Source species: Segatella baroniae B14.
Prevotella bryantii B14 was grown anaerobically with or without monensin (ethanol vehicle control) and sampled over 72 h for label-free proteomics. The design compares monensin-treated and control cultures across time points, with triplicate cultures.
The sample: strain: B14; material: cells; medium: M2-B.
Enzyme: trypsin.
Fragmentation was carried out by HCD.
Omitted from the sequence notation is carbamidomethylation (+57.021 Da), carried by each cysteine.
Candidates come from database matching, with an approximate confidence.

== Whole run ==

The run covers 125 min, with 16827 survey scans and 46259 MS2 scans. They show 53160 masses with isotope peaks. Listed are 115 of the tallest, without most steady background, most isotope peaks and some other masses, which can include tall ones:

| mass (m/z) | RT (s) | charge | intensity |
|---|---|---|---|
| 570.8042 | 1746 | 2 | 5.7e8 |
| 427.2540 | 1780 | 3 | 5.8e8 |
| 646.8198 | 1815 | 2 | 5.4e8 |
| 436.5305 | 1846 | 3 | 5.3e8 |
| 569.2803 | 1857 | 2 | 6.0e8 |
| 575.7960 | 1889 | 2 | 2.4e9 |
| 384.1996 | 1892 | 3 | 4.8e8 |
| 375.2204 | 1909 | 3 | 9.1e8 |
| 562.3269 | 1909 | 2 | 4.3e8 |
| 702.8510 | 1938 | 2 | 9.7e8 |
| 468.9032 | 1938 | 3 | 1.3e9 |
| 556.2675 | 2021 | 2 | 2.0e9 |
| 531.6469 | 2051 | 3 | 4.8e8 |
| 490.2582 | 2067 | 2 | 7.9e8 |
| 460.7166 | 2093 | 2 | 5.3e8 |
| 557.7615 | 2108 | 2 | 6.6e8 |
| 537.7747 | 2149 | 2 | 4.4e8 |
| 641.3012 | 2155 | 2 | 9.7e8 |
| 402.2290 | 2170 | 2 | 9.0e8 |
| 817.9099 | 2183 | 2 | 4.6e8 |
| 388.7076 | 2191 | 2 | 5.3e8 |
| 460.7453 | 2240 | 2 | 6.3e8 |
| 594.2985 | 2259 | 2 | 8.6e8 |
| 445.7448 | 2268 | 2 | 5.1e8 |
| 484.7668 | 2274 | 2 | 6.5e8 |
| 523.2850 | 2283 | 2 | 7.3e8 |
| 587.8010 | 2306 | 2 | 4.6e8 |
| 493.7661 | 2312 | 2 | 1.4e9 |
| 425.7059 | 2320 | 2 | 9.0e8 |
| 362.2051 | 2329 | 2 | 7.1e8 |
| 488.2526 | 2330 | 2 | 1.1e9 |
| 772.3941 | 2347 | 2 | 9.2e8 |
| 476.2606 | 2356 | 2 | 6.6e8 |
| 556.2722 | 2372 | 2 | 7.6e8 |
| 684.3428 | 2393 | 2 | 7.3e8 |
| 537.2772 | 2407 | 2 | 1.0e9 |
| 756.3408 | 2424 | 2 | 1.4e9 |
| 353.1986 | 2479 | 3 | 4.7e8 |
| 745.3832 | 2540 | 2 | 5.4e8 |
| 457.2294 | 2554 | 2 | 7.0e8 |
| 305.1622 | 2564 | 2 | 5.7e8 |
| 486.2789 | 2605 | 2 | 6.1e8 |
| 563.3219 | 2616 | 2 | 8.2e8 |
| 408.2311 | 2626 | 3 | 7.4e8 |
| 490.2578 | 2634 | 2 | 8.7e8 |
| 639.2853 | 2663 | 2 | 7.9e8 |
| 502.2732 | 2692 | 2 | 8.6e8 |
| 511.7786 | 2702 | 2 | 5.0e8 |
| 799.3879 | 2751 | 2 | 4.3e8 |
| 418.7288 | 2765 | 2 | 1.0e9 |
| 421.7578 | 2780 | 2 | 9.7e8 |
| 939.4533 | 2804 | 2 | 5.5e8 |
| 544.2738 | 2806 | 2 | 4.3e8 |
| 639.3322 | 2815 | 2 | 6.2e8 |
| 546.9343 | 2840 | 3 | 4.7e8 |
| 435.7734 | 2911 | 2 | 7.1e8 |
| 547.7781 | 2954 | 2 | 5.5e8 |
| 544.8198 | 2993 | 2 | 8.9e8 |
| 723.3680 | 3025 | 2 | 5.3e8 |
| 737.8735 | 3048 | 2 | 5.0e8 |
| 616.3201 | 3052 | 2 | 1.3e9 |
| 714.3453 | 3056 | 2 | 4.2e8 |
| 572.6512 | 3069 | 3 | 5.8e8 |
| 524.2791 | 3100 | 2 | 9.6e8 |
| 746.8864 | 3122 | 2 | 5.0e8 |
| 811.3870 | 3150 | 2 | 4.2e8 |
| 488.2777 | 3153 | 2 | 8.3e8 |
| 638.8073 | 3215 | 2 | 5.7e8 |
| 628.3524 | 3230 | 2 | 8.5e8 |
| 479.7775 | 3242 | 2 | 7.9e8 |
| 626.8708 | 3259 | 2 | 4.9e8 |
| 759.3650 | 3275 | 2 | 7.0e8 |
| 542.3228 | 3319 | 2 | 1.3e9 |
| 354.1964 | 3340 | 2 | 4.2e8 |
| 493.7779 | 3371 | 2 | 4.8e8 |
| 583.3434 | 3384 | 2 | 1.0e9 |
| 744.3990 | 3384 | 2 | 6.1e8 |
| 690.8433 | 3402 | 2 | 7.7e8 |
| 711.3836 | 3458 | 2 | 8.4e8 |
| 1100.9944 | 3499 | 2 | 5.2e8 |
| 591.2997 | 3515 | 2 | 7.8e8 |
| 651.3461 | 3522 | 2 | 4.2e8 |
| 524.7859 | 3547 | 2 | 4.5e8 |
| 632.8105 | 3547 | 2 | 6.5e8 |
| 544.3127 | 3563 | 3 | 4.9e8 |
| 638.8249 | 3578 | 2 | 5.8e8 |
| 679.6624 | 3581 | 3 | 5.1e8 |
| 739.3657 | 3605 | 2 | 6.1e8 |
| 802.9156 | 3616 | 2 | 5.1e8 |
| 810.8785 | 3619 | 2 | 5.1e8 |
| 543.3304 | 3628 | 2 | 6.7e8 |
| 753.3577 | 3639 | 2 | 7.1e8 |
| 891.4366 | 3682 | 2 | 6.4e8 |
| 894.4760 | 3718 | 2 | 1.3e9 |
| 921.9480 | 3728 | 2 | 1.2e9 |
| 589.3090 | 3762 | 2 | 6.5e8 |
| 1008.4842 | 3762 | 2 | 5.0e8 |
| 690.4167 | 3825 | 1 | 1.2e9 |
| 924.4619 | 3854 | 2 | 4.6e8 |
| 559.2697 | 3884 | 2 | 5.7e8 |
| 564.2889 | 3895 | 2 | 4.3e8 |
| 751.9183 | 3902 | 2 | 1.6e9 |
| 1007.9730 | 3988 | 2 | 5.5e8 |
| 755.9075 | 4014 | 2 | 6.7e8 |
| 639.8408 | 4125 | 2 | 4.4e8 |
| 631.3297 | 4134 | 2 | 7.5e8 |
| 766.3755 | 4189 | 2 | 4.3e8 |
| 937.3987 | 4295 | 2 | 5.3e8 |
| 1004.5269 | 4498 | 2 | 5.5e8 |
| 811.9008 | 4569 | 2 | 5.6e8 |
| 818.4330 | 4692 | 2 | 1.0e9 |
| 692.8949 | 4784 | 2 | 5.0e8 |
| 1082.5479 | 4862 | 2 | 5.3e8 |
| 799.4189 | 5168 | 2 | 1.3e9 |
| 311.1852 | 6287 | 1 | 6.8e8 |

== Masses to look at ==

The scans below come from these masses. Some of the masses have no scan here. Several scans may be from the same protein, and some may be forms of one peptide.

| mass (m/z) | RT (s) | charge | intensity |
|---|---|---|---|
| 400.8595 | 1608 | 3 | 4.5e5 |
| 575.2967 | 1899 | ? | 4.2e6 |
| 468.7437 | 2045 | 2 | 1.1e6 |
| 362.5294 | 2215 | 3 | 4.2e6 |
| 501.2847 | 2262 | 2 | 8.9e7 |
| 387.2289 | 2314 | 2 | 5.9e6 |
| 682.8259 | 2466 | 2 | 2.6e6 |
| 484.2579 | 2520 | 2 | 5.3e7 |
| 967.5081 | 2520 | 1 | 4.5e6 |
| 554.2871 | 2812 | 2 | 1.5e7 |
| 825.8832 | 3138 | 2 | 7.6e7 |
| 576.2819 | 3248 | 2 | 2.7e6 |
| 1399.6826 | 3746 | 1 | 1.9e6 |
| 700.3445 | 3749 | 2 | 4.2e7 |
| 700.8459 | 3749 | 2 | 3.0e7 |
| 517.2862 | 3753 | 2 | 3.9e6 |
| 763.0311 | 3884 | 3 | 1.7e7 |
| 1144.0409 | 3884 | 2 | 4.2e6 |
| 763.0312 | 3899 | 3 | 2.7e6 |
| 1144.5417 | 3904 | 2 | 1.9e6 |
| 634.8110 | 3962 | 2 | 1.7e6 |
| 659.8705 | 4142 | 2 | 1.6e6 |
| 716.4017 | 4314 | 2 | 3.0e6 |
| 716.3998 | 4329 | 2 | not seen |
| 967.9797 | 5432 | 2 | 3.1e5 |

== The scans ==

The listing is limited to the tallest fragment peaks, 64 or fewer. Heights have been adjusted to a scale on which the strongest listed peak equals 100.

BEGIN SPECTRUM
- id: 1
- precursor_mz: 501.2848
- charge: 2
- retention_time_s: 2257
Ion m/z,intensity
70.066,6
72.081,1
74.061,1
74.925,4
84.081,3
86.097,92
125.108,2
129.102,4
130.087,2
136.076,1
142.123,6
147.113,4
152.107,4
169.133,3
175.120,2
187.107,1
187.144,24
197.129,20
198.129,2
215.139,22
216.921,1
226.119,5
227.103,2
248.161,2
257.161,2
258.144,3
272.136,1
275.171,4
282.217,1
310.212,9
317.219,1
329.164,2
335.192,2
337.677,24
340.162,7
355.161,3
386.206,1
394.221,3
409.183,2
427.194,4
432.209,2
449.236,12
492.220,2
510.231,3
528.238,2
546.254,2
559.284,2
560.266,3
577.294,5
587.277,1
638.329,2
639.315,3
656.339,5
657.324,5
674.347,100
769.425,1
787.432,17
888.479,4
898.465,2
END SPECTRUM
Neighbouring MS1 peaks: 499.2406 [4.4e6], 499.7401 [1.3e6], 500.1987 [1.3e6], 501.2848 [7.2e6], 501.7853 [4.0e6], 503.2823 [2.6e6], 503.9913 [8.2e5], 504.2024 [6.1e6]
Top hit: LTIPQNSTK 0.99
Source protein: Uncharacterized protein (PBR_1494, D8DTR0, Segatella baroniae)
Peaks accounted for:
mz,ion
147.113,y1
248.161,y2
335.192,y3
449.236,y4
577.294,y5
674.347,y6
337.677,y6²⁺
787.432,y7
394.221,y7²⁺
888.479,y8
215.139,b2
129.102,y1-H2O
130.087,y1-NH3
432.209,y4-NH3
559.284,y5-H2O
560.266,y5-NH3
656.339,y6-H2O
657.324,y6-NH3
329.164,y6-NH3²⁺
769.425,y7-H2O
197.129,b2-H2O
310.212,b3-H2O
187.144,a2
226.119,PQ internal
340.162,PQN internal
427.194,PQNS internal
528.238,PQNST internal
70.066,imm P
74.061,imm T
84.081,imm K-NH3
86.097,imm L/I

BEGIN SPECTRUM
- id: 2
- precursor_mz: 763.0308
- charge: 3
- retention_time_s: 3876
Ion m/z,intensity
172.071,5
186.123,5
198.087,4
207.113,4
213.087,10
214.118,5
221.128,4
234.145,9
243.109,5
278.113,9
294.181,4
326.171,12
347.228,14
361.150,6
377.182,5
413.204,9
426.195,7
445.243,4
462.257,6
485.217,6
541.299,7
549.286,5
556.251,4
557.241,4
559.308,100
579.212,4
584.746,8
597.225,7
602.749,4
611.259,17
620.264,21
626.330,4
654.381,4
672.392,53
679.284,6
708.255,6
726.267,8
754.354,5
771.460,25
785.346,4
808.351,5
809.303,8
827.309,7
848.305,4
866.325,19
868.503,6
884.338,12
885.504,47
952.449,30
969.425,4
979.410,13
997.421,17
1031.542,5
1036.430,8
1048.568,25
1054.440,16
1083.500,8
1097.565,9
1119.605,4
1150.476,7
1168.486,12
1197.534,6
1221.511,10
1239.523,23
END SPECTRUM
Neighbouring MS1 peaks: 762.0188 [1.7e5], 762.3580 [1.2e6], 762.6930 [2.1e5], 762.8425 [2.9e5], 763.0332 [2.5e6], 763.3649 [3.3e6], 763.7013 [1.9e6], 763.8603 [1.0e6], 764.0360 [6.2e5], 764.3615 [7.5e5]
Top hit: ESENHETGLGNAYNVLPDLSK 0.99
Source protein: Uncharacterized protein (PBR_1494, D8DTR0, Segatella baroniae)
Peaks accounted for:
mz,ion
234.145,y2
347.228,y3
462.257,y4
559.308,y5
672.392,y6
771.460,y7
885.504,y8
1048.568,y9
1119.605,y10
597.225,b5
726.267,b6
827.309,b7
884.338,b8
997.421,b9
1054.440,b10
1168.486,b11
584.746,b11²⁺
1239.523,b12
620.264,b12²⁺
808.351,b15²⁺
541.299,y5-H2O
654.381,y6-H2O
1031.542,y9-NH3
579.212,b5-H2O
708.255,b6-H2O
809.303,b7-H2O
866.325,b8-H2O
979.410,b9-H2O
1036.430,b10-H2O
1150.476,b11-H2O
1221.511,b12-H2O
611.259,b12-H2O²⁺
969.425,a9
172.071,GN internal
186.123,NV-CO internal
213.087,PD internal
214.118,NV internal
243.109,GNA internal
278.113,YN internal
326.171,LPD internal
377.182,YNV internal
413.204,PDLS internal

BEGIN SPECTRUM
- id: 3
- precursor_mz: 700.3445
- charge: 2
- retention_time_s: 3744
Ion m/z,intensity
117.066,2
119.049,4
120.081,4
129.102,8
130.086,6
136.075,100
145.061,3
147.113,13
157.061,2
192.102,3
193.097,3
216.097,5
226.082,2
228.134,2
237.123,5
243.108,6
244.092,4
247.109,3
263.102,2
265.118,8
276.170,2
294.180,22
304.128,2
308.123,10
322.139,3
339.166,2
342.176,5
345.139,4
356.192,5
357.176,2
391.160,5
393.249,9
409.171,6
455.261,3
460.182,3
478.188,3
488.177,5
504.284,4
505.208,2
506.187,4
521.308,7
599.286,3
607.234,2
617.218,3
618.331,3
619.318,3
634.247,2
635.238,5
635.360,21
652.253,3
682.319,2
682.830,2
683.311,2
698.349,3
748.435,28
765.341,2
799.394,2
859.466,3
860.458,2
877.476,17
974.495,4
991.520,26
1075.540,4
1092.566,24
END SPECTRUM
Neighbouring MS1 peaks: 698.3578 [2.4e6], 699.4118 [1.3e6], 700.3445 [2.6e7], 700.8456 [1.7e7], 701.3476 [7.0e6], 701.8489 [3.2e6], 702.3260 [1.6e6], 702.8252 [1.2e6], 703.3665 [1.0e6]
Top hit: SGYTNELNQVFK 0.99
Source protein: Uncharacterized protein (PBR_1494, D8DTR0, Segatella baroniae)
Peaks accounted for:
mz,ion
147.113,y1
294.180,y2
393.249,y3
521.308,y4
748.435,y6
877.476,y7
991.520,y8
1092.566,y9
145.061,b2
308.123,b3
409.171,b4
652.253,b6
765.341,b7
129.102,y1-H2O
130.086,y1-NH3
276.170,y2-H2O
504.284,y4-NH3
859.466,y7-H2O
860.458,y7-NH3
974.495,y8-NH3
1075.540,y9-NH3
619.318,y10-H2O²⁺
391.160,b4-H2O
505.208,b5-H2O
506.187,b5-NH3
634.247,b6-H2O
117.066,a2
216.097,TN internal
226.082,NE-H2O internal
228.134,LN internal
237.123,YT-CO internal
243.108,NQ internal
244.092,NE internal
247.109,YT-H2O internal
265.118,YT internal
304.128,GYT-H2O internal
322.139,GYT internal
339.166,NEL-H2O internal
342.176,NQV internal
345.139,TNE internal
356.192,LNQ internal
357.176,NEL internal
455.261,LNQV internal
120.081,imm F
136.075,imm Y

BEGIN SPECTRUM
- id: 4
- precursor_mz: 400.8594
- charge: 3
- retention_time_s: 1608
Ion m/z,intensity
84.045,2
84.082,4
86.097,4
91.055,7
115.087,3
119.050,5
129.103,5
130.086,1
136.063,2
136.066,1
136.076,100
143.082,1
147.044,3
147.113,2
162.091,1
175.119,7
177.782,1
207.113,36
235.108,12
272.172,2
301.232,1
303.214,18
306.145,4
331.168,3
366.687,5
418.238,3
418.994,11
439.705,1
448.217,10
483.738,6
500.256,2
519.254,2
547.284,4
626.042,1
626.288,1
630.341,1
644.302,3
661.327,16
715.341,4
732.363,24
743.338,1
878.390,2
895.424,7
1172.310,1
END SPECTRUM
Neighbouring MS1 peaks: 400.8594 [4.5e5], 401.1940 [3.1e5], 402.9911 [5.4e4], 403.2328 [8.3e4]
Top hit: YAAYANEDKR 0.99
Source protein: GMP synthase [glutamine-hydrolyzing] (guaA, D8DZI9, Segatella baroniae)
Peaks accounted for:
mz,ion
175.119,y1
303.214,y2
418.238,y3
547.284,y4
661.327,y5
331.168,y5²⁺
732.363,y6
366.687,y6²⁺
895.424,y7
448.217,y7²⁺
483.738,y8²⁺
519.254,y9²⁺
235.108,b2
306.145,b3
644.302,y5-NH3
715.341,y6-NH3
439.705,y7-NH3²⁺
207.113,a2
115.087,AA-CO internal
143.082,AA internal
84.045,imm E-H2O
84.082,imm K-NH3
136.076,imm Y

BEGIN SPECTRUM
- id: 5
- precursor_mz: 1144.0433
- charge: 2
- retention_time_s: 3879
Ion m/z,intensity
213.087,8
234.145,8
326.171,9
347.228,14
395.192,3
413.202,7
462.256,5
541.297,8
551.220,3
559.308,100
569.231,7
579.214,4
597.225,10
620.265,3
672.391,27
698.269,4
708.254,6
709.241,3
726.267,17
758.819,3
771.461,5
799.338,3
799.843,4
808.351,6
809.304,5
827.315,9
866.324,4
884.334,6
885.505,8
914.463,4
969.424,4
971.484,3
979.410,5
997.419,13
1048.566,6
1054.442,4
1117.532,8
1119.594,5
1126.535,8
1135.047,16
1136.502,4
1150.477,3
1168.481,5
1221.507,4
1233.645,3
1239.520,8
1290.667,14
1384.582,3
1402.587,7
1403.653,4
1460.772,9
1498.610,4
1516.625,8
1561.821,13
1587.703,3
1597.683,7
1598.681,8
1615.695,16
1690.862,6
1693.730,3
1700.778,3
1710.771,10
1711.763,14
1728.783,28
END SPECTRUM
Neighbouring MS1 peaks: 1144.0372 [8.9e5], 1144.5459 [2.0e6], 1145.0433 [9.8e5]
The same neutral mass as scan 2, at another charge and at about the same time. Recurring here: scan 2's y3, y4, y5, y6, y7, y8, y9 and y10.
Top hit: ESENHETGLGNAYNVLPDLSK 0.99
Source protein: Uncharacterized protein (PBR_1494, D8DTR0, Segatella baroniae)
Peaks accounted for:
mz,ion
234.145,y2
347.228,y3
462.256,y4
559.308,y5
672.391,y6
771.461,y7
885.505,y8
1048.566,y9
1119.594,y10
1233.645,y11
1290.667,y12
1460.772,y14
1561.821,y15
1690.862,y16
914.463,y17²⁺
971.484,y18²⁺
597.225,b5
726.267,b6
827.315,b7
884.334,b8
997.419,b9
1054.442,b10
1168.481,b11
1239.520,b12
620.265,b12²⁺
1402.587,b13
1516.625,b14
758.819,b14²⁺
1615.695,b15
808.351,b15²⁺
1728.783,b16
541.297,y5-H2O
579.214,b5-H2O
708.254,b6-H2O
709.241,b6-NH3
809.304,b7-H2O
866.324,b8-H2O
979.410,b9-H2O
1150.477,b11-H2O
1221.507,b12-H2O
1384.582,b13-H2O
1498.610,b14-H2O
1597.683,b15-H2O
1598.681,b15-NH3
799.338,b15-H2O²⁺
799.843,b15-NH3²⁺
1710.771,b16-H2O
1711.763,b16-NH3
569.231,a5
698.269,a6
969.424,a9
1587.703,a15
1700.778,a16
1135.047,precursor-H2O²⁺
213.087,PD internal
326.171,LPD internal
413.202,PDLS internal

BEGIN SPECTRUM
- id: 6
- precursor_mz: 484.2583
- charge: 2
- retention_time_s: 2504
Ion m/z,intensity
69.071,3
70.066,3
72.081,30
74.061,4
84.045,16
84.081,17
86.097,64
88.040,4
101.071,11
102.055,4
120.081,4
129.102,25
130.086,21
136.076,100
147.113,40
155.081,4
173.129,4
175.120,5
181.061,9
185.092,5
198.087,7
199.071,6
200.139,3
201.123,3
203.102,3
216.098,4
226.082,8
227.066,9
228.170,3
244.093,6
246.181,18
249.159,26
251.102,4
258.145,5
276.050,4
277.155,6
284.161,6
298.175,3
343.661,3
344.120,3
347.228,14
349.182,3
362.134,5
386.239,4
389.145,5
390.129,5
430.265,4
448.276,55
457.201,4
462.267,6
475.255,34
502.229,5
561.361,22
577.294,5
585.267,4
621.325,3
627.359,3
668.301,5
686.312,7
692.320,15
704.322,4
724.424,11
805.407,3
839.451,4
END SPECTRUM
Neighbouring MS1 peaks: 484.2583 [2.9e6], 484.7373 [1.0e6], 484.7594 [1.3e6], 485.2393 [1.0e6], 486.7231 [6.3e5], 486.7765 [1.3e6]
Top hit: QDYITTVK 0.99
Source protein: Uncharacterized protein (PBR_1494, D8DTR0, Segatella baroniae)
Peaks accounted for:
mz,ion
147.113,y1
246.181,y2
347.228,y3
448.276,y4
561.361,y5
724.424,y6
839.451,y7
244.093,b2
129.102,y1-H2O
130.086,y1-NH3
228.170,y2-H2O
430.265,y4-H2O
226.082,b2-H2O
227.066,b2-NH3
389.145,b3-H2O
390.129,b3-NH3
502.229,b4-H2O
704.322,b6-H2O
101.071,a1
216.098,a2
475.255,precursor-H2O²⁺
173.129,TV-CO internal
185.092,TT-H2O internal
201.123,TV internal
203.102,TT internal
249.159,YI-CO internal
277.155,YI internal
72.081,imm V
74.061,imm T
84.045,imm Q-NH3
84.081,imm K-NH3
86.097,imm L/I
88.040,imm D
136.076,imm Y

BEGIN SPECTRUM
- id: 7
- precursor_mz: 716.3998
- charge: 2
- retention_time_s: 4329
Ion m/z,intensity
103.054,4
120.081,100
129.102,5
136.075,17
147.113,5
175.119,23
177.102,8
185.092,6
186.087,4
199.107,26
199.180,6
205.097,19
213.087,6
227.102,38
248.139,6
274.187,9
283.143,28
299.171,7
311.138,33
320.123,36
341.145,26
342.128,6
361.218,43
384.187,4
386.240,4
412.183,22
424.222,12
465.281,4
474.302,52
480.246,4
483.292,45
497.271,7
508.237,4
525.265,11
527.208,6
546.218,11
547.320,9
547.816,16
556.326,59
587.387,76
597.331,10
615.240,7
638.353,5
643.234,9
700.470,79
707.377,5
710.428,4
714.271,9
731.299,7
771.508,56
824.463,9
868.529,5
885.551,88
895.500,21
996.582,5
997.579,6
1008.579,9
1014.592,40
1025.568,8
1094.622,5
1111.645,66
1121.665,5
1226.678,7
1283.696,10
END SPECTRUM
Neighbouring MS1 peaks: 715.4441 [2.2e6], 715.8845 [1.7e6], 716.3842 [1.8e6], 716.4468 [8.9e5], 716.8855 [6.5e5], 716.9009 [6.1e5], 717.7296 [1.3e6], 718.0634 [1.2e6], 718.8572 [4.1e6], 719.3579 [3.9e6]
Top hit: FYLIANLNPPAAK 0.99
Source protein: Uncharacterized protein (PBR_1494, D8DTR0, Segatella baroniae)
Peaks accounted for:
mz,ion
147.113,y1
386.240,y4
483.292,y5
597.331,y6
299.171,y6²⁺
824.463,y8
895.500,y9
1008.579,y10
1121.665,y11
311.138,b2
424.222,b3
129.102,y1-H2O
283.143,a2
120.081,imm F
136.075,imm Y
Probable second peptide in the scan: FGDPENALLLSVR (2+), giving y1 175.119, b2 205.097, y2 274.187, b3 320.123, y3 361.218, y4 474.302, b5 546.218, y5 587.387, y6 700.470, b7 731.299, y7 771.508, y8 885.551, y9 1014.592, y10 1111.645, y11 1226.678, y12 1283.696

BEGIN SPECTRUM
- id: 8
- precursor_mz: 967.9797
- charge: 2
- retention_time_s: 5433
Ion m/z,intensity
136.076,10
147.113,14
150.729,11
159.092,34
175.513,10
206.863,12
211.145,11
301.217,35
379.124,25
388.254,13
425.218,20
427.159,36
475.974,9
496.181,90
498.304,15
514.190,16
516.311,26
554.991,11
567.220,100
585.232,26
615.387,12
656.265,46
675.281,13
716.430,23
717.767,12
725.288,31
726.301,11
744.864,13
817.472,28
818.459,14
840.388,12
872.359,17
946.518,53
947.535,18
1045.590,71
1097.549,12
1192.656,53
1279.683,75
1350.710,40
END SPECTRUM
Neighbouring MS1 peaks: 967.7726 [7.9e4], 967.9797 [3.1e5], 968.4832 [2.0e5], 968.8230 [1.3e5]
Top hit: [-17.0265]-QEWSAASFVETTVQQLK 0.99
Source protein: GMP synthase [glutamine-hydrolyzing] (guaA, D8DZI9, Segatella baroniae)
Peaks accounted for:
mz,ion
147.113,y1
388.254,y3
516.311,y4
615.387,y5
716.430,y6
817.472,y7
946.518,y8
1045.590,y9
1192.656,y10
1279.683,y11
1350.710,y12
427.159,b3
514.190,b4
585.232,b5
656.265,b6
498.304,y4-H2O
496.181,b4-H2O
567.220,b5-H2O
725.288,b7-H2O
872.359,b8-H2O
159.092,imm W

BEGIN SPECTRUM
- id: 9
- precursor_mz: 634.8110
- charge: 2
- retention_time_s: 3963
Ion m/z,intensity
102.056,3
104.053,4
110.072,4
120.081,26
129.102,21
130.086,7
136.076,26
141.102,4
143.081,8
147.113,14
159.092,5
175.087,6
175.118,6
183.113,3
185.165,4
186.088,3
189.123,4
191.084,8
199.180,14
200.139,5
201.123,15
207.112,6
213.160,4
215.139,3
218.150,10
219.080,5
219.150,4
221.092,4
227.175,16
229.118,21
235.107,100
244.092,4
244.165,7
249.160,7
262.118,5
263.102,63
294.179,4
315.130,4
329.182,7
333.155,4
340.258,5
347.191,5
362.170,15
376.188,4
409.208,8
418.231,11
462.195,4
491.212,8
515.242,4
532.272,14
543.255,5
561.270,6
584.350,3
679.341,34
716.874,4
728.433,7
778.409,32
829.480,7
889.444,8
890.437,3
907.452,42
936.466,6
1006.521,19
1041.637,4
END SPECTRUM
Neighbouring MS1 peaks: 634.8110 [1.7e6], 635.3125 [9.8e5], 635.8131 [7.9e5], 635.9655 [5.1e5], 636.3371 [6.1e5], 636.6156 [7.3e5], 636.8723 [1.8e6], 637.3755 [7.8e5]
Top hit: DFVEVFNAEAK 0.99
Source protein: GMP synthase [glutamine-hydrolyzing] (guaA, D8DZI9, Segatella baroniae)
Peaks accounted for:
mz,ion
147.113,y1
218.150,y2
347.191,y3
418.231,y4
532.272,y5
679.341,y6
778.409,y7
907.452,y8
1006.521,y9
263.102,b2
362.170,b3
491.212,b4
129.102,y1-H2O
130.086,y1-NH3
200.139,y2-H2O
201.123,y2-NH3
329.182,y3-H2O
515.242,y5-NH3
889.444,y8-H2O
235.107,a2
186.088,NA internal
229.118,VE internal
262.118,FN internal
315.130,NAE internal
333.155,FNA internal
376.188,FVE internal
462.195,FNAE internal
102.056,imm E
120.081,imm F

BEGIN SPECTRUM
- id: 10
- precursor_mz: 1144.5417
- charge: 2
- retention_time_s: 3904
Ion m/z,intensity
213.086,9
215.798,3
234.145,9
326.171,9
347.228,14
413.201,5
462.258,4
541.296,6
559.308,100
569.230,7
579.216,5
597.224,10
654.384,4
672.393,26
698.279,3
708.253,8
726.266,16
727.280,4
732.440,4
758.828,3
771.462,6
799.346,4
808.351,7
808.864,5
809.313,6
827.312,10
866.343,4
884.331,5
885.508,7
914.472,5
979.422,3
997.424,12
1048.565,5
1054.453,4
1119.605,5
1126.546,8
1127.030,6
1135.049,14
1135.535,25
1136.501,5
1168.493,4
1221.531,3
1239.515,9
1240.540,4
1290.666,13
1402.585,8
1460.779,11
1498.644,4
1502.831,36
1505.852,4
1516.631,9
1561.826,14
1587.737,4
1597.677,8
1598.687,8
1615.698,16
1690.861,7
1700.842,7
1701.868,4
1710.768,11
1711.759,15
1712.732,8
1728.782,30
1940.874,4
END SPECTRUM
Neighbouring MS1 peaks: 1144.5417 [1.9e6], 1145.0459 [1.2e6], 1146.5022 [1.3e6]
Top hit: ESENHETGLGNAYNVLPDLSK selected as M+1 0.99
Source protein: Uncharacterized protein (PBR_1494, D8DTR0, Segatella baroniae)
Peaks accounted for:
mz,ion
234.145,y2
347.228,y3
462.258,y4
559.308,y5
672.393,y6
771.462,y7
885.508,y8
1048.565,y9
1119.605,y10
1290.666,y12
1460.779,y14
1561.826,y15
1690.861,y16
914.472,y17²⁺
597.224,b5
726.266,b6
827.312,b7
884.331,b8
997.424,b9
1054.453,b10
1168.493,b11
1239.515,b12
1402.585,b13
1516.631,b14
758.828,b14²⁺
1615.698,b15
808.351,b15²⁺
1728.782,b16
1940.874,b18
541.296,y5-H2O
654.384,y6-H2O
579.216,b5-H2O
708.253,b6-H2O
809.313,b7-H2O
979.422,b9-H2O
1221.531,b12-H2O
1498.644,b14-H2O
1597.677,b15-H2O
1598.687,b15-NH3
799.346,b15-H2O²⁺
1710.768,b16-H2O
1711.759,b16-NH3
569.230,a5
698.279,a6
1135.049,precursor-H2O²⁺
1135.535,precursor-NH3²⁺
213.086,PD internal
326.171,LPD internal
413.201,PDLS internal

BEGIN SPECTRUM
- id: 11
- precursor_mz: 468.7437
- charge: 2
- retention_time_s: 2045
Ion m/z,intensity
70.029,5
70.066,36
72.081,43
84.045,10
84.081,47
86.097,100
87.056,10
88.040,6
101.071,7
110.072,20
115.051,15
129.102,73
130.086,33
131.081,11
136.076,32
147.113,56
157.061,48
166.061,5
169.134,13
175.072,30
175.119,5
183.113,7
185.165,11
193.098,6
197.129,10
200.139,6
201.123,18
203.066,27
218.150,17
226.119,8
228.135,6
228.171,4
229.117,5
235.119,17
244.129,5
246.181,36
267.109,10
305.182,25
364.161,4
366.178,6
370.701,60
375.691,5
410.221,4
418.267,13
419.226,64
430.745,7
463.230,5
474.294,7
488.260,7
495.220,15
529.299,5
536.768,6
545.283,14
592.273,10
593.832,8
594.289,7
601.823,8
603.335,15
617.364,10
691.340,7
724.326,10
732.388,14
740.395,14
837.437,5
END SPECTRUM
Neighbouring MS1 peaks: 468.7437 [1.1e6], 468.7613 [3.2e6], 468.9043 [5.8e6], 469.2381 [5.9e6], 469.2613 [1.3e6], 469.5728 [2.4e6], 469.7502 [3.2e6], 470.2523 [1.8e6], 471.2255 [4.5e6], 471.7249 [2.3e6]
Top hit: no confident match

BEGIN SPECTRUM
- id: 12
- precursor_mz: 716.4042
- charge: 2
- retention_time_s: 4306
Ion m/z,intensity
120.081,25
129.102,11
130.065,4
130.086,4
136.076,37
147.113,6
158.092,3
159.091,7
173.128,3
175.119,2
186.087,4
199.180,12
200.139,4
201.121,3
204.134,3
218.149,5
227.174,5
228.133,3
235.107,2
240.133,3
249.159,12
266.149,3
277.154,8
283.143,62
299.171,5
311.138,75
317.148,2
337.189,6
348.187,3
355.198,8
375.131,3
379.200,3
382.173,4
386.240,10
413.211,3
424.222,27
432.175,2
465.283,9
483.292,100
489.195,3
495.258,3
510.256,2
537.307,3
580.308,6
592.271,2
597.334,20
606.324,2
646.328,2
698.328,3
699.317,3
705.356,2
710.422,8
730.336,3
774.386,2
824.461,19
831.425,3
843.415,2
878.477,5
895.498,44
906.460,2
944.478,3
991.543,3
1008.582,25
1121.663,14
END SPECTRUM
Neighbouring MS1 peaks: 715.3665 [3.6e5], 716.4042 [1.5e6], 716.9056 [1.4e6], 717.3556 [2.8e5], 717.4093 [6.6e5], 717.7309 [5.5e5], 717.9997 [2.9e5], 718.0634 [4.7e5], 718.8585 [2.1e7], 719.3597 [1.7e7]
Same precursor as scan 7 and at about the same time. The peaks in common include that scan's y4, y5, y6, y6²⁺, y8, y9, y10 and y11.
Top hit: FYLIANLNPPAAK 0.99
Source protein: Uncharacterized protein (PBR_1494, D8DTR0, Segatella baroniae)
Peaks accounted for:
mz,ion
147.113,y1
218.149,y2
386.240,y4
483.292,y5
597.334,y6
299.171,y6²⁺
710.422,y7
824.461,y8
895.498,y9
1008.582,y10
1121.663,y11
311.138,b2
424.222,b3
537.307,b4
129.102,y1-H2O
130.086,y1-NH3
200.139,y2-H2O
201.121,y2-NH3
580.308,y6-NH3
878.477,y9-NH3
705.356,b6-NH3
283.143,a2
158.092,AN-CO internal
186.087,AN internal
199.180,LI-CO internal
227.174,LI internal
228.133,NL internal
240.133,PAA internal
249.159,YL-CO internal
266.149,PPA internal
277.154,YL internal
337.189,PPAA internal
413.211,ANLN internal
120.081,imm F
136.076,imm Y

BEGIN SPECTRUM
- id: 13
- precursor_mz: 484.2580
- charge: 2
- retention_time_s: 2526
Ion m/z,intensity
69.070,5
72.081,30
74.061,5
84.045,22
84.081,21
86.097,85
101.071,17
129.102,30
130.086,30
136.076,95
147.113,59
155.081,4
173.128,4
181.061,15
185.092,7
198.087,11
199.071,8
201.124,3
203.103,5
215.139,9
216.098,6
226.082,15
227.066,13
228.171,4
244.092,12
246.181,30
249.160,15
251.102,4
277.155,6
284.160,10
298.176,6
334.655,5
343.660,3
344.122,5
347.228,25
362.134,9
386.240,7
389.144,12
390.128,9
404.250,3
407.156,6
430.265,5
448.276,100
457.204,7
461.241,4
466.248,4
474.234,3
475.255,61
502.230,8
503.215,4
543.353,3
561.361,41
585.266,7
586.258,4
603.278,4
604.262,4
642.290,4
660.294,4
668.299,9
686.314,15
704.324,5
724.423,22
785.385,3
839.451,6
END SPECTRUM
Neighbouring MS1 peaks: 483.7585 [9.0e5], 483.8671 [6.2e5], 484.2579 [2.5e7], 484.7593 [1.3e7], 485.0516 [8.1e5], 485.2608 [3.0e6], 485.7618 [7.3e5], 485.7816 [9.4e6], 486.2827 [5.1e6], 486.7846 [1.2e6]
The same precursor as scan 6 and at about the same time. Recurring here: scan 6's b2, y1, y2, y3, y4, y5, y6 and y7.
Top hit: QDYITTVK 0.99
Source protein: Uncharacterized protein (PBR_1494, D8DTR0, Segatella baroniae)
Peaks accounted for:
mz,ion
147.113,y1
246.181,y2
347.228,y3
448.276,y4
561.361,y5
724.423,y6
839.451,y7
244.092,b2
407.156,b3
129.102,y1-H2O
130.086,y1-NH3
228.171,y2-H2O
430.265,y4-H2O
543.353,y5-H2O
226.082,b2-H2O
227.066,b2-NH3
389.144,b3-H2O
390.128,b3-NH3
502.230,b4-H2O
503.215,b4-NH3
603.278,b5-H2O
604.262,b5-NH3
704.324,b6-H2O
101.071,a1
216.098,a2
475.255,precursor-H2O²⁺
173.128,TV-CO internal
185.092,TT-H2O internal
201.124,TV internal
203.103,TT internal
215.139,IT internal
249.160,YI-CO internal
277.155,YI internal
72.081,imm V
74.061,imm T
84.045,imm Q-NH3
84.081,imm K-NH3
86.097,imm L/I
136.076,imm Y

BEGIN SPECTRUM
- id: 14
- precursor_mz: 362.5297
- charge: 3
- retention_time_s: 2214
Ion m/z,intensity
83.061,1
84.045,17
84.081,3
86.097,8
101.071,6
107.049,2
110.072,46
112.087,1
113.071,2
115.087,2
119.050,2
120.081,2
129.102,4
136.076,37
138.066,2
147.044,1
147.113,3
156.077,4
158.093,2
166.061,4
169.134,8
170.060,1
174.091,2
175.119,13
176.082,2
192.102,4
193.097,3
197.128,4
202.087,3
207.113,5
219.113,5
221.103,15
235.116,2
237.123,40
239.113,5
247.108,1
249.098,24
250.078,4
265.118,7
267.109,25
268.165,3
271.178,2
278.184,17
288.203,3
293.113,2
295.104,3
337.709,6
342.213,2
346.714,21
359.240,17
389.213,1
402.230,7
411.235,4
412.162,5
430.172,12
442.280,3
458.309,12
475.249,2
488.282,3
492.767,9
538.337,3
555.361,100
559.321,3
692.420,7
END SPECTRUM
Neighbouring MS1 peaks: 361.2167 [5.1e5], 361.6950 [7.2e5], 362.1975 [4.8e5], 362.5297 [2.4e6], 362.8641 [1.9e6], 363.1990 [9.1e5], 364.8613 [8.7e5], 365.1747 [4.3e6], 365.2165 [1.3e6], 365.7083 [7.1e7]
Top hit: TYEHPVALR 0.99
Source protein: GMP synthase [glutamine-hydrolyzing] (guaA, D8DZI9, Segatella baroniae)
Peaks accounted for:
mz,ion
175.119,y1
288.203,y2
359.240,y3
458.309,y4
555.361,y5
278.184,y5²⁺
692.420,y6
346.714,y6²⁺
411.235,y7²⁺
492.767,y8²⁺
265.118,b2
158.093,y1-NH3
271.178,y2-NH3
342.213,y3-NH3
538.337,y5-NH3
402.230,y7-H2O²⁺
247.108,b2-H2O
237.123,a2
169.134,PV-CO internal
197.128,PV internal
239.113,EH-CO internal
249.098,EH-H2O internal
267.109,EH internal
268.165,PVA internal
293.113,YE internal
412.162,YEH-H2O internal
430.172,YEH internal
84.045,imm E-H2O
86.097,imm L/I
110.072,imm H
112.087,imm R-NH3
136.076,imm Y

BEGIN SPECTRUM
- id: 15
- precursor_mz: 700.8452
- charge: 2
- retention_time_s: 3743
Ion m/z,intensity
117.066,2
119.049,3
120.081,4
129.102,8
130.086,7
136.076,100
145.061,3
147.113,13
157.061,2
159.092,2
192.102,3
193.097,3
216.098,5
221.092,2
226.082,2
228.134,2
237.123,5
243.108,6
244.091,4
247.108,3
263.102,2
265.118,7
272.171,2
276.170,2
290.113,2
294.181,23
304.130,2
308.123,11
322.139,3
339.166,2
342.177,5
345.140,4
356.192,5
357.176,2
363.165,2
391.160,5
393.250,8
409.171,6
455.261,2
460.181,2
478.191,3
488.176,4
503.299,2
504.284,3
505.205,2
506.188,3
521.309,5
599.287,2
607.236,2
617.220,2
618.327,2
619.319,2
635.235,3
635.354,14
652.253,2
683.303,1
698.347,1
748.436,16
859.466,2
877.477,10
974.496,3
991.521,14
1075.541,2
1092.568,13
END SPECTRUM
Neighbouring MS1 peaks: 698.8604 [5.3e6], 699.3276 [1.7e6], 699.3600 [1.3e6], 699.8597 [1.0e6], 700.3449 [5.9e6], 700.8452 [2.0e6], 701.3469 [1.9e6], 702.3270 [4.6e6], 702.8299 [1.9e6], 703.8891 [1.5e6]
Top hit: SGYTNELNQVFK selected as M+1 0.99
Source protein: Uncharacterized protein (PBR_1494, D8DTR0, Segatella baroniae)
Peaks accounted for:
mz,ion
147.113,y1
294.181,y2
393.250,y3
521.309,y4
635.354,y5
748.436,y6
877.477,y7
991.521,y8
1092.568,y9
145.061,b2
308.123,b3
409.171,b4
652.253,b6
129.102,y1-H2O
130.086,y1-NH3
276.170,y2-H2O
503.299,y4-H2O
504.284,y4-NH3
618.327,y5-NH3
859.466,y7-H2O
974.496,y8-NH3
1075.541,y9-NH3
619.319,y10-H2O²⁺
290.113,b3-H2O
391.160,b4-H2O
505.205,b5-H2O
506.188,b5-NH3
635.235,b6-NH3
117.066,a2
193.097,GY-CO internal
216.098,TN internal
221.092,GY internal
226.082,NE-H2O internal
228.134,LN internal
237.123,YT-CO internal
243.108,NQ internal
244.091,NE internal
247.108,YT-H2O internal
265.118,YT internal
304.130,GYT-H2O internal
322.139,GYT internal
339.166,NEL-H2O internal
342.177,NQV internal
345.140,TNE internal
356.192,LNQ internal
357.176,NEL internal
455.261,LNQV internal
120.081,imm F
136.076,imm Y

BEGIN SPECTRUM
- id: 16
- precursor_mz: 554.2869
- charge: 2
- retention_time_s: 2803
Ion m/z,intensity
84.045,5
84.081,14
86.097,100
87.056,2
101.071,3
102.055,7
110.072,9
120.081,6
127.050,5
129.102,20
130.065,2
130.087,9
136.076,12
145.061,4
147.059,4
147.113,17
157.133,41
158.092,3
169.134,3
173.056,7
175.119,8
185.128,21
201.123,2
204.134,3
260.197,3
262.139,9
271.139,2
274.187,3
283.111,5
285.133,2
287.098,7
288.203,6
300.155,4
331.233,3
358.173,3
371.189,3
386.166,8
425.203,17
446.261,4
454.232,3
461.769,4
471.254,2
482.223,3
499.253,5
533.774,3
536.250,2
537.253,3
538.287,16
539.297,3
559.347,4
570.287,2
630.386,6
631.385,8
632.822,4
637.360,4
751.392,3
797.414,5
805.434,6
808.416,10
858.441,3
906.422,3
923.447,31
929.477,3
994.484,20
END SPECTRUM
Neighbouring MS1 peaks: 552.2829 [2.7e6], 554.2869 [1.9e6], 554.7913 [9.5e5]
Top hit: LAN[+0.9840]GNVLYDK 0.99
Source protein: Uncharacterized protein (PBR_1494, D8DTR0, Segatella baroniae)
Peaks accounted for:
mz,ion
147.113,y1
262.139,y2
425.203,y3
538.287,y4
637.360,y5
751.392,y6
808.416,y7
923.447,y8
994.484,y9
185.128,b2
300.155,b3
570.287,b6
129.102,y1-H2O
130.087,y1-NH3
906.422,y8-NH3
157.133,a2
145.061,N[+0.9840]G-CO internal
173.056,N[+0.9840]G internal
271.139,GNV internal
287.098,N[+0.9840]GN internal
386.166,N[+0.9840]GNV internal
84.081,imm K-NH3
86.097,imm L/I
87.056,imm N
136.076,imm Y

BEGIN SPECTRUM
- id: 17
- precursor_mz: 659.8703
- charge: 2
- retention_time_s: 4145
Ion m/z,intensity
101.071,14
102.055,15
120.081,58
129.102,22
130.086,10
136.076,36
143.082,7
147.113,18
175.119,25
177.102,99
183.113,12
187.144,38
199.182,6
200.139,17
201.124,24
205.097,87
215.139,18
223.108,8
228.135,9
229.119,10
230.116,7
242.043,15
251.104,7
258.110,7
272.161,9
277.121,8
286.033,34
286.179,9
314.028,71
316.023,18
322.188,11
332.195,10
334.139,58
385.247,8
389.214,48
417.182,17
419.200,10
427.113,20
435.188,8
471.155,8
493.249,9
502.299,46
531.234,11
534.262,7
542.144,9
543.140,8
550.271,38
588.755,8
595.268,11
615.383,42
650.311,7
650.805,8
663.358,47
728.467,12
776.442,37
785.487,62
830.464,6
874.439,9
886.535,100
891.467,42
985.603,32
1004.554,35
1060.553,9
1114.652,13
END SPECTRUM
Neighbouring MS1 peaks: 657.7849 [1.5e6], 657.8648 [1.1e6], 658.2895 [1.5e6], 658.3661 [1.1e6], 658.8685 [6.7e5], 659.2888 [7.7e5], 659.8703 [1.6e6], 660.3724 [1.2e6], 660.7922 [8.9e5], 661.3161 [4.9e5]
Top hit: GFEVTGIIIGGQK 0.99
Source protein: Uncharacterized protein (PBR_1494, D8DTR0, Segatella baroniae)
Peaks accounted for:
mz,ion
147.113,y1
332.195,y3
389.214,y4
502.299,y5
615.383,y6
728.467,y7
785.487,y8
886.535,y9
985.603,y10
1114.652,y11
205.097,b2
334.139,b3
129.102,y1-H2O
130.086,y1-NH3
177.102,a2
183.113,VT-H2O internal
201.124,VT internal
228.135,IGG internal
229.119,EV internal
272.161,TGI internal
277.121,FE internal
385.247,TGII internal
101.071,imm Q
102.055,imm E
120.081,imm F

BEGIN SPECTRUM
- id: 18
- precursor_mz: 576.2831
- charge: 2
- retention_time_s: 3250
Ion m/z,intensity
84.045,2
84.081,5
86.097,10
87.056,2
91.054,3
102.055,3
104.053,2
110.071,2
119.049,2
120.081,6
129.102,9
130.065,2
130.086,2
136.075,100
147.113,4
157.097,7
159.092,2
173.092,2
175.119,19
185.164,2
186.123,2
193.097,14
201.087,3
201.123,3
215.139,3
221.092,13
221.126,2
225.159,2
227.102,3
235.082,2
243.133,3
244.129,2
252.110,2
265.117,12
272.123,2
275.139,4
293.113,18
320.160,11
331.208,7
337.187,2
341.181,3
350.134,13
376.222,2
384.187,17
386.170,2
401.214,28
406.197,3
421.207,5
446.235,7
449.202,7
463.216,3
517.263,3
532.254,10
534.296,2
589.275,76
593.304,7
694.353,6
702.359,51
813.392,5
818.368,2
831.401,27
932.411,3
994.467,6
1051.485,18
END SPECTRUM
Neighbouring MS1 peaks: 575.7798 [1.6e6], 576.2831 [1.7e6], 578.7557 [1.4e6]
Top hit: VGYELGMPER selected as M+1 0.99
Source protein: GMP synthase [glutamine-hydrolyzing] (guaA, D8DZI9, Segatella baroniae)
Peaks accounted for:
mz,ion
175.119,y1
401.214,y3
532.254,y4
589.275,y5
702.359,y6
831.401,y7
994.467,y8
1051.485,y9
157.097,b2
320.160,b3
449.202,b4
384.187,y3-NH3
813.392,y7-H2O
129.102,a2
421.207,a4
193.097,GY-CO internal
215.139,EL-CO internal
221.092,GY internal
227.102,PE internal
243.133,EL internal
265.117,YE-CO internal
293.113,YE internal
350.134,GYE internal
406.197,YEL internal
463.216,GYEL internal
84.045,imm E-H2O
86.097,imm L/I
102.055,imm E
104.053,imm M
136.075,imm Y

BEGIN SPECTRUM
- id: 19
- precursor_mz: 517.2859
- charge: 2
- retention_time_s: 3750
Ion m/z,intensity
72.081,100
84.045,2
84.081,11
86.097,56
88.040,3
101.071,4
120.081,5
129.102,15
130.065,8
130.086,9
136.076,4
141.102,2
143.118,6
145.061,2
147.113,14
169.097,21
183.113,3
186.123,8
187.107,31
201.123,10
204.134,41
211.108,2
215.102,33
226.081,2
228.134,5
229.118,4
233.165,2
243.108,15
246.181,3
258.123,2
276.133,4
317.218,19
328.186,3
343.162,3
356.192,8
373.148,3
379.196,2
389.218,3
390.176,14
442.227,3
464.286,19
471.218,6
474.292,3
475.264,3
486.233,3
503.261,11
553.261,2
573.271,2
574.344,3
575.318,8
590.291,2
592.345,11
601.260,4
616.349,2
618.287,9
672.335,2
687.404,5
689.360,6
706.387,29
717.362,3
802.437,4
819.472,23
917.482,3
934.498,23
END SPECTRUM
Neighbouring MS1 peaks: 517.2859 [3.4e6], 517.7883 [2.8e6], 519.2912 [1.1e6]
Top hit: VDLNQFIGK 0.99
Source protein: GMP synthase [glutamine-hydrolyzing] (guaA, D8DZI9, Segatella baroniae)
Peaks accounted for:
mz,ion
147.113,y1
204.134,y2
317.218,y3
464.286,y4
592.345,y5
706.387,y6
819.472,y7
934.498,y8
215.102,b2
328.186,b3
442.227,b4
717.362,b6
129.102,y1-H2O
130.086,y1-NH3
186.123,y2-H2O
575.318,y5-NH3
689.360,y6-NH3
802.437,y7-NH3
553.261,b5-NH3
187.107,a2
201.123,DL-CO internal
228.134,LN internal
229.118,DL internal
243.108,NQ internal
276.133,QF internal
343.162,DLN internal
356.192,LNQ internal
389.218,QFI internal
390.176,NQF internal
471.218,DLNQ internal
503.261,LNQF internal
72.081,imm V
84.045,imm Q-NH3
84.081,imm K-NH3
86.097,imm L/I
88.040,imm D
101.071,imm Q
120.081,imm F

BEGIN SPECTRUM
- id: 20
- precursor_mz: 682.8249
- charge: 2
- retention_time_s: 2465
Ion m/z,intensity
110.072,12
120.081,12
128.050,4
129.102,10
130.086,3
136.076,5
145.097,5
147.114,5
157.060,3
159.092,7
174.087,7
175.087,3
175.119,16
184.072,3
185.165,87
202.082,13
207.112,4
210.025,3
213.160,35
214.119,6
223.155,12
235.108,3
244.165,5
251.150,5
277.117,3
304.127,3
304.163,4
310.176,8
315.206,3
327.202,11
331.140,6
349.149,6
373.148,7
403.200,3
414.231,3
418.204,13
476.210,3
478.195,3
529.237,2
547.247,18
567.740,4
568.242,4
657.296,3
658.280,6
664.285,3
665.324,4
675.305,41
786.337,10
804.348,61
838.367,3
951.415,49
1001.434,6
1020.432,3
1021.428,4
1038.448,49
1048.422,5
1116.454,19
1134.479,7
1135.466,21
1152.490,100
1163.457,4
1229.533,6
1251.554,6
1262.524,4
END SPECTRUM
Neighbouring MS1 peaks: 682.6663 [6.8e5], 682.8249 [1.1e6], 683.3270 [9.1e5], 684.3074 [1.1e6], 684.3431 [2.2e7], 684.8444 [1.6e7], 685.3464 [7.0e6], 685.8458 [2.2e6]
Top hit: LVNSFEQENER 0.99
Source protein: RNA polymerase sigma-70 factor (rpoD_2, D8DWJ4, Segatella baroniae)
Peaks accounted for:
mz,ion
175.119,y1
304.163,y2
418.204,y3
547.247,y4
675.305,y5
804.348,y6
951.415,y7
476.210,y7²⁺
1038.448,y8
1152.490,y9
1251.554,y10
213.160,b2
327.202,b3
414.231,b4
529.237,y4-H2O
657.296,y5-H2O
658.280,y5-NH3
786.337,y6-H2O
1020.432,y8-H2O
1021.428,y8-NH3
1134.479,y9-H2O
1135.466,y9-NH3
567.740,y9-H2O²⁺
310.176,b3-NH3
185.165,a2
174.087,NS-CO internal
184.072,NS-H2O internal
202.082,NS internal
207.112,SF-CO internal
214.119,VN internal
235.108,SF internal
277.117,FE internal
331.140,NSF-H2O internal
349.149,NSF internal
478.195,NSFE internal
120.081,imm F
568.242,y9-H2O²⁺ iso1

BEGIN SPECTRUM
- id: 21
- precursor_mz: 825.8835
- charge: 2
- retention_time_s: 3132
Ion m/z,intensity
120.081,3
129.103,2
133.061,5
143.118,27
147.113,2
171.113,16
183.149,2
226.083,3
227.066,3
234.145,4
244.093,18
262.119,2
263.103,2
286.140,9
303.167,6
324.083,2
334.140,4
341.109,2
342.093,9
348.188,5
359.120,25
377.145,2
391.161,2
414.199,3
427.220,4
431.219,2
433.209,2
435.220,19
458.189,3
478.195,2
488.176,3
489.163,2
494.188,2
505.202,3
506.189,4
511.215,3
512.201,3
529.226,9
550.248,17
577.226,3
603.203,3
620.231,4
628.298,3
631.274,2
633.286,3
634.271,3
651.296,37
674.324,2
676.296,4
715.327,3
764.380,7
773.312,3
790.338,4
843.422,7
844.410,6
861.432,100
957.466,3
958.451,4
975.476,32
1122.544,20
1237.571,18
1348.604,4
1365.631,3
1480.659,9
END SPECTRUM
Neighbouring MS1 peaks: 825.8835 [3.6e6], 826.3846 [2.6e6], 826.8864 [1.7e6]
Top hit: AVDQDFNPITDSNSK 0.99
Source protein: Uncharacterized protein (PBR_1494, D8DTR0, Segatella baroniae)
Peaks accounted for:
mz,ion
147.113,y1
234.145,y2
348.188,y3
435.220,y4
550.248,y5
651.296,y6
764.380,y7
861.432,y8
431.219,y8²⁺
975.476,y9
1122.544,y10
1237.571,y11
1365.631,y12
1480.659,y13
171.113,b2
286.140,b3
414.199,b4
529.226,b5
676.296,b6
790.338,b7
129.103,y1-H2O
633.286,y6-H2O
634.271,y6-NH3
843.422,y8-H2O
844.410,y8-NH3
957.466,y9-H2O
958.451,y9-NH3
1348.604,y12-NH3
511.215,b5-H2O
512.201,b5-NH3
773.312,b7-NH3
143.118,a2
244.093,DQ internal
262.119,FN internal
263.103,DF internal
359.120,DQD internal
377.145,DFN internal
391.161,QDF internal
427.220,PITD internal
458.189,VDQD internal
505.202,QDFN internal
506.189,DQDF internal
628.298,PITDSN internal
120.081,imm F

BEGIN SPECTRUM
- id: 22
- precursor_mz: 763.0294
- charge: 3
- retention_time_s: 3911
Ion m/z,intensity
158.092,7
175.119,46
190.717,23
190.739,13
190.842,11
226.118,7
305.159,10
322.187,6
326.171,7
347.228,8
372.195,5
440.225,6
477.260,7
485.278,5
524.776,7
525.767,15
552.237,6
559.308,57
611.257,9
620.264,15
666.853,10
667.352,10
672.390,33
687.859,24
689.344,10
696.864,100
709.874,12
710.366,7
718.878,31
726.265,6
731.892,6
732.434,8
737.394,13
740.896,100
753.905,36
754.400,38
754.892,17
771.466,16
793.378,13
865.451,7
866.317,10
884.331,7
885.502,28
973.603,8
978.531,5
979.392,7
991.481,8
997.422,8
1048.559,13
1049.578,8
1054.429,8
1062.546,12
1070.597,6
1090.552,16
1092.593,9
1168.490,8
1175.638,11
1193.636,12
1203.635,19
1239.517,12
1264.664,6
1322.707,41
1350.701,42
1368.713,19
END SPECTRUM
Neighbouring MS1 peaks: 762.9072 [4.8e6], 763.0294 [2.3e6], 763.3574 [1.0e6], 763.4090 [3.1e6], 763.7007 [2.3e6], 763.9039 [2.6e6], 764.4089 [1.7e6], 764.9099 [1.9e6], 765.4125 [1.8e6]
The same precursor as scan 2. Shared peaks include that scan's b12, b12²⁺, y3, y5, y6, y7, y8 and y9.
Top hit: ESENHETGLGNAYNVLPDLSK 0.99
Source protein: Uncharacterized protein (PBR_1494, D8DTR0, Segatella baroniae)
Peaks accounted for:
mz,ion
347.228,y3
559.308,y5
672.390,y6
771.466,y7
885.502,y8
1048.559,y9
726.265,b6
884.331,b8
997.422,b9
1054.429,b10
1168.490,b11
1239.517,b12
620.264,b12²⁺
866.317,b8-H2O
611.257,b12-H2O²⁺
326.171,LPD internal

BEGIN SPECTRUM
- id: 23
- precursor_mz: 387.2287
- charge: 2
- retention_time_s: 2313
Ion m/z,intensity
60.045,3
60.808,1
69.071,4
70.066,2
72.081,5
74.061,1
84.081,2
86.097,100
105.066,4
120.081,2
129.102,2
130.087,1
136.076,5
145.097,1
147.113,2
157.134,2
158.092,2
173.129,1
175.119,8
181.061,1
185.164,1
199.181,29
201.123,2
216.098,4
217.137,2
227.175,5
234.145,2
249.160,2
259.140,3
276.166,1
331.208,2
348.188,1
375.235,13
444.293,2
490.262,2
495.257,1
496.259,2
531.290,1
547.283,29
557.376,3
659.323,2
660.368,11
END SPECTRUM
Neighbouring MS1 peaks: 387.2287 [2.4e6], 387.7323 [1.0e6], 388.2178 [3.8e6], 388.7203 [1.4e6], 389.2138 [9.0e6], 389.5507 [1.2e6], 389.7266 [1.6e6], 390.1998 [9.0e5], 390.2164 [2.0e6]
Top hit: ILGDVTR 0.99
Source protein: GMP synthase [glutamine-hydrolyzing] (guaA, D8DZI9, Segatella baroniae)
Peaks accounted for:
mz,ion
175.119,y1
276.166,y2
375.235,y3
490.262,y4
547.283,y5
660.368,y6
227.175,b2
158.092,y1-NH3
259.140,y2-NH3
199.181,a2
173.129,VT-CO internal
201.123,VT internal
72.081,imm V
74.061,imm T
86.097,imm L/I

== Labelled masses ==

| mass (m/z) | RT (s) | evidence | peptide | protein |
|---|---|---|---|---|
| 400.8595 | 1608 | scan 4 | YAAYANEDKR | guaA |
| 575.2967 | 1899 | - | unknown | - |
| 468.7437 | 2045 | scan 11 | unknown | - |
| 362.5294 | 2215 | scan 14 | TYEHPVALR | guaA |
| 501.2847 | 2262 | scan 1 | LTIPQNSTK | Uncharacterized protein (D8DTR0) |
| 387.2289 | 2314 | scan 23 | ILGDVTR | guaA |
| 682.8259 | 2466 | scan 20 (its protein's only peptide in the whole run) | LVNSFEQENER | RNA polymerase sigma-70 factor (D8DWJ4) (rests on one peptide) |
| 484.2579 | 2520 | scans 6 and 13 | QDYITTVK | Uncharacterized protein (D8DTR0) |
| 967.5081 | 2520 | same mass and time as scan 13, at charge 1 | QDYITTVK | Uncharacterized protein (D8DTR0) |
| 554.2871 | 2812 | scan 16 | LAN[+0.9840]GNVLYDK | Uncharacterized protein (D8DTR0) |
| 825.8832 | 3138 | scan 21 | AVDQDFNPITDSNSK | Uncharacterized protein (D8DTR0) |
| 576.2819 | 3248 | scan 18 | VGYELGMPER selected as M+1 | guaA |
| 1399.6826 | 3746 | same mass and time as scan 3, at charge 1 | SGYTNELNQVFK | Uncharacterized protein (D8DTR0) |
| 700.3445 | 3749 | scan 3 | SGYTNELNQVFK | Uncharacterized protein (D8DTR0) |
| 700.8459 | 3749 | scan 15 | SGYTNELNQVFK selected as M+1 | Uncharacterized protein (D8DTR0) |
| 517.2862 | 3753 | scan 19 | VDLNQFIGK | guaA |
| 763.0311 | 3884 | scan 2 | ESENHETGLGNAYNVLPDLSK | Uncharacterized protein (D8DTR0) |
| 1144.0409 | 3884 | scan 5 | ESENHETGLGNAYNVLPDLSK | Uncharacterized protein (D8DTR0) |
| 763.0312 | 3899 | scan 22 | ESENHETGLGNAYNVLPDLSK | Uncharacterized protein (D8DTR0) |
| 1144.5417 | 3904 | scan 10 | ESENHETGLGNAYNVLPDLSK selected as M+1 | Uncharacterized protein (D8DTR0) |
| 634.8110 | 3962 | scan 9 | DFVEVFNAEAK | guaA |
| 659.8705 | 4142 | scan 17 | GFEVTGIIIGGQK | Uncharacterized protein (D8DTR0) |
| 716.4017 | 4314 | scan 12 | FYLIANLNPPAAK | Uncharacterized protein (D8DTR0) |
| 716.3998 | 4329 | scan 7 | FYLIANLNPPAAK | Uncharacterized protein (D8DTR0) |
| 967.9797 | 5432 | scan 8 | [-17.0265]-QEWSAASFVETTVQQLK | guaA |

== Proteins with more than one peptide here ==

- Scans 1, 2, 3, 5, 6, 7, 10, 12, 13, 15, 16, 17, 21 and 22: 8 peptides of Uncharacterized protein (PBR_1494, D8DTR0, Segatella baroniae). These scans cover residues 413-422, 433-460 and 522-584 of its 607 residues.
- Scans 4, 8, 9, 14, 18, 19 and 23: 7 peptides of GMP synthase [glutamine-hydrolyzing] (guaA, D8DZI9, Segatella baroniae). These scans cover residues 64-72, 151-160, 192-208, 299-309, 369-378, 394-400 and 454-462 of its 514 residues.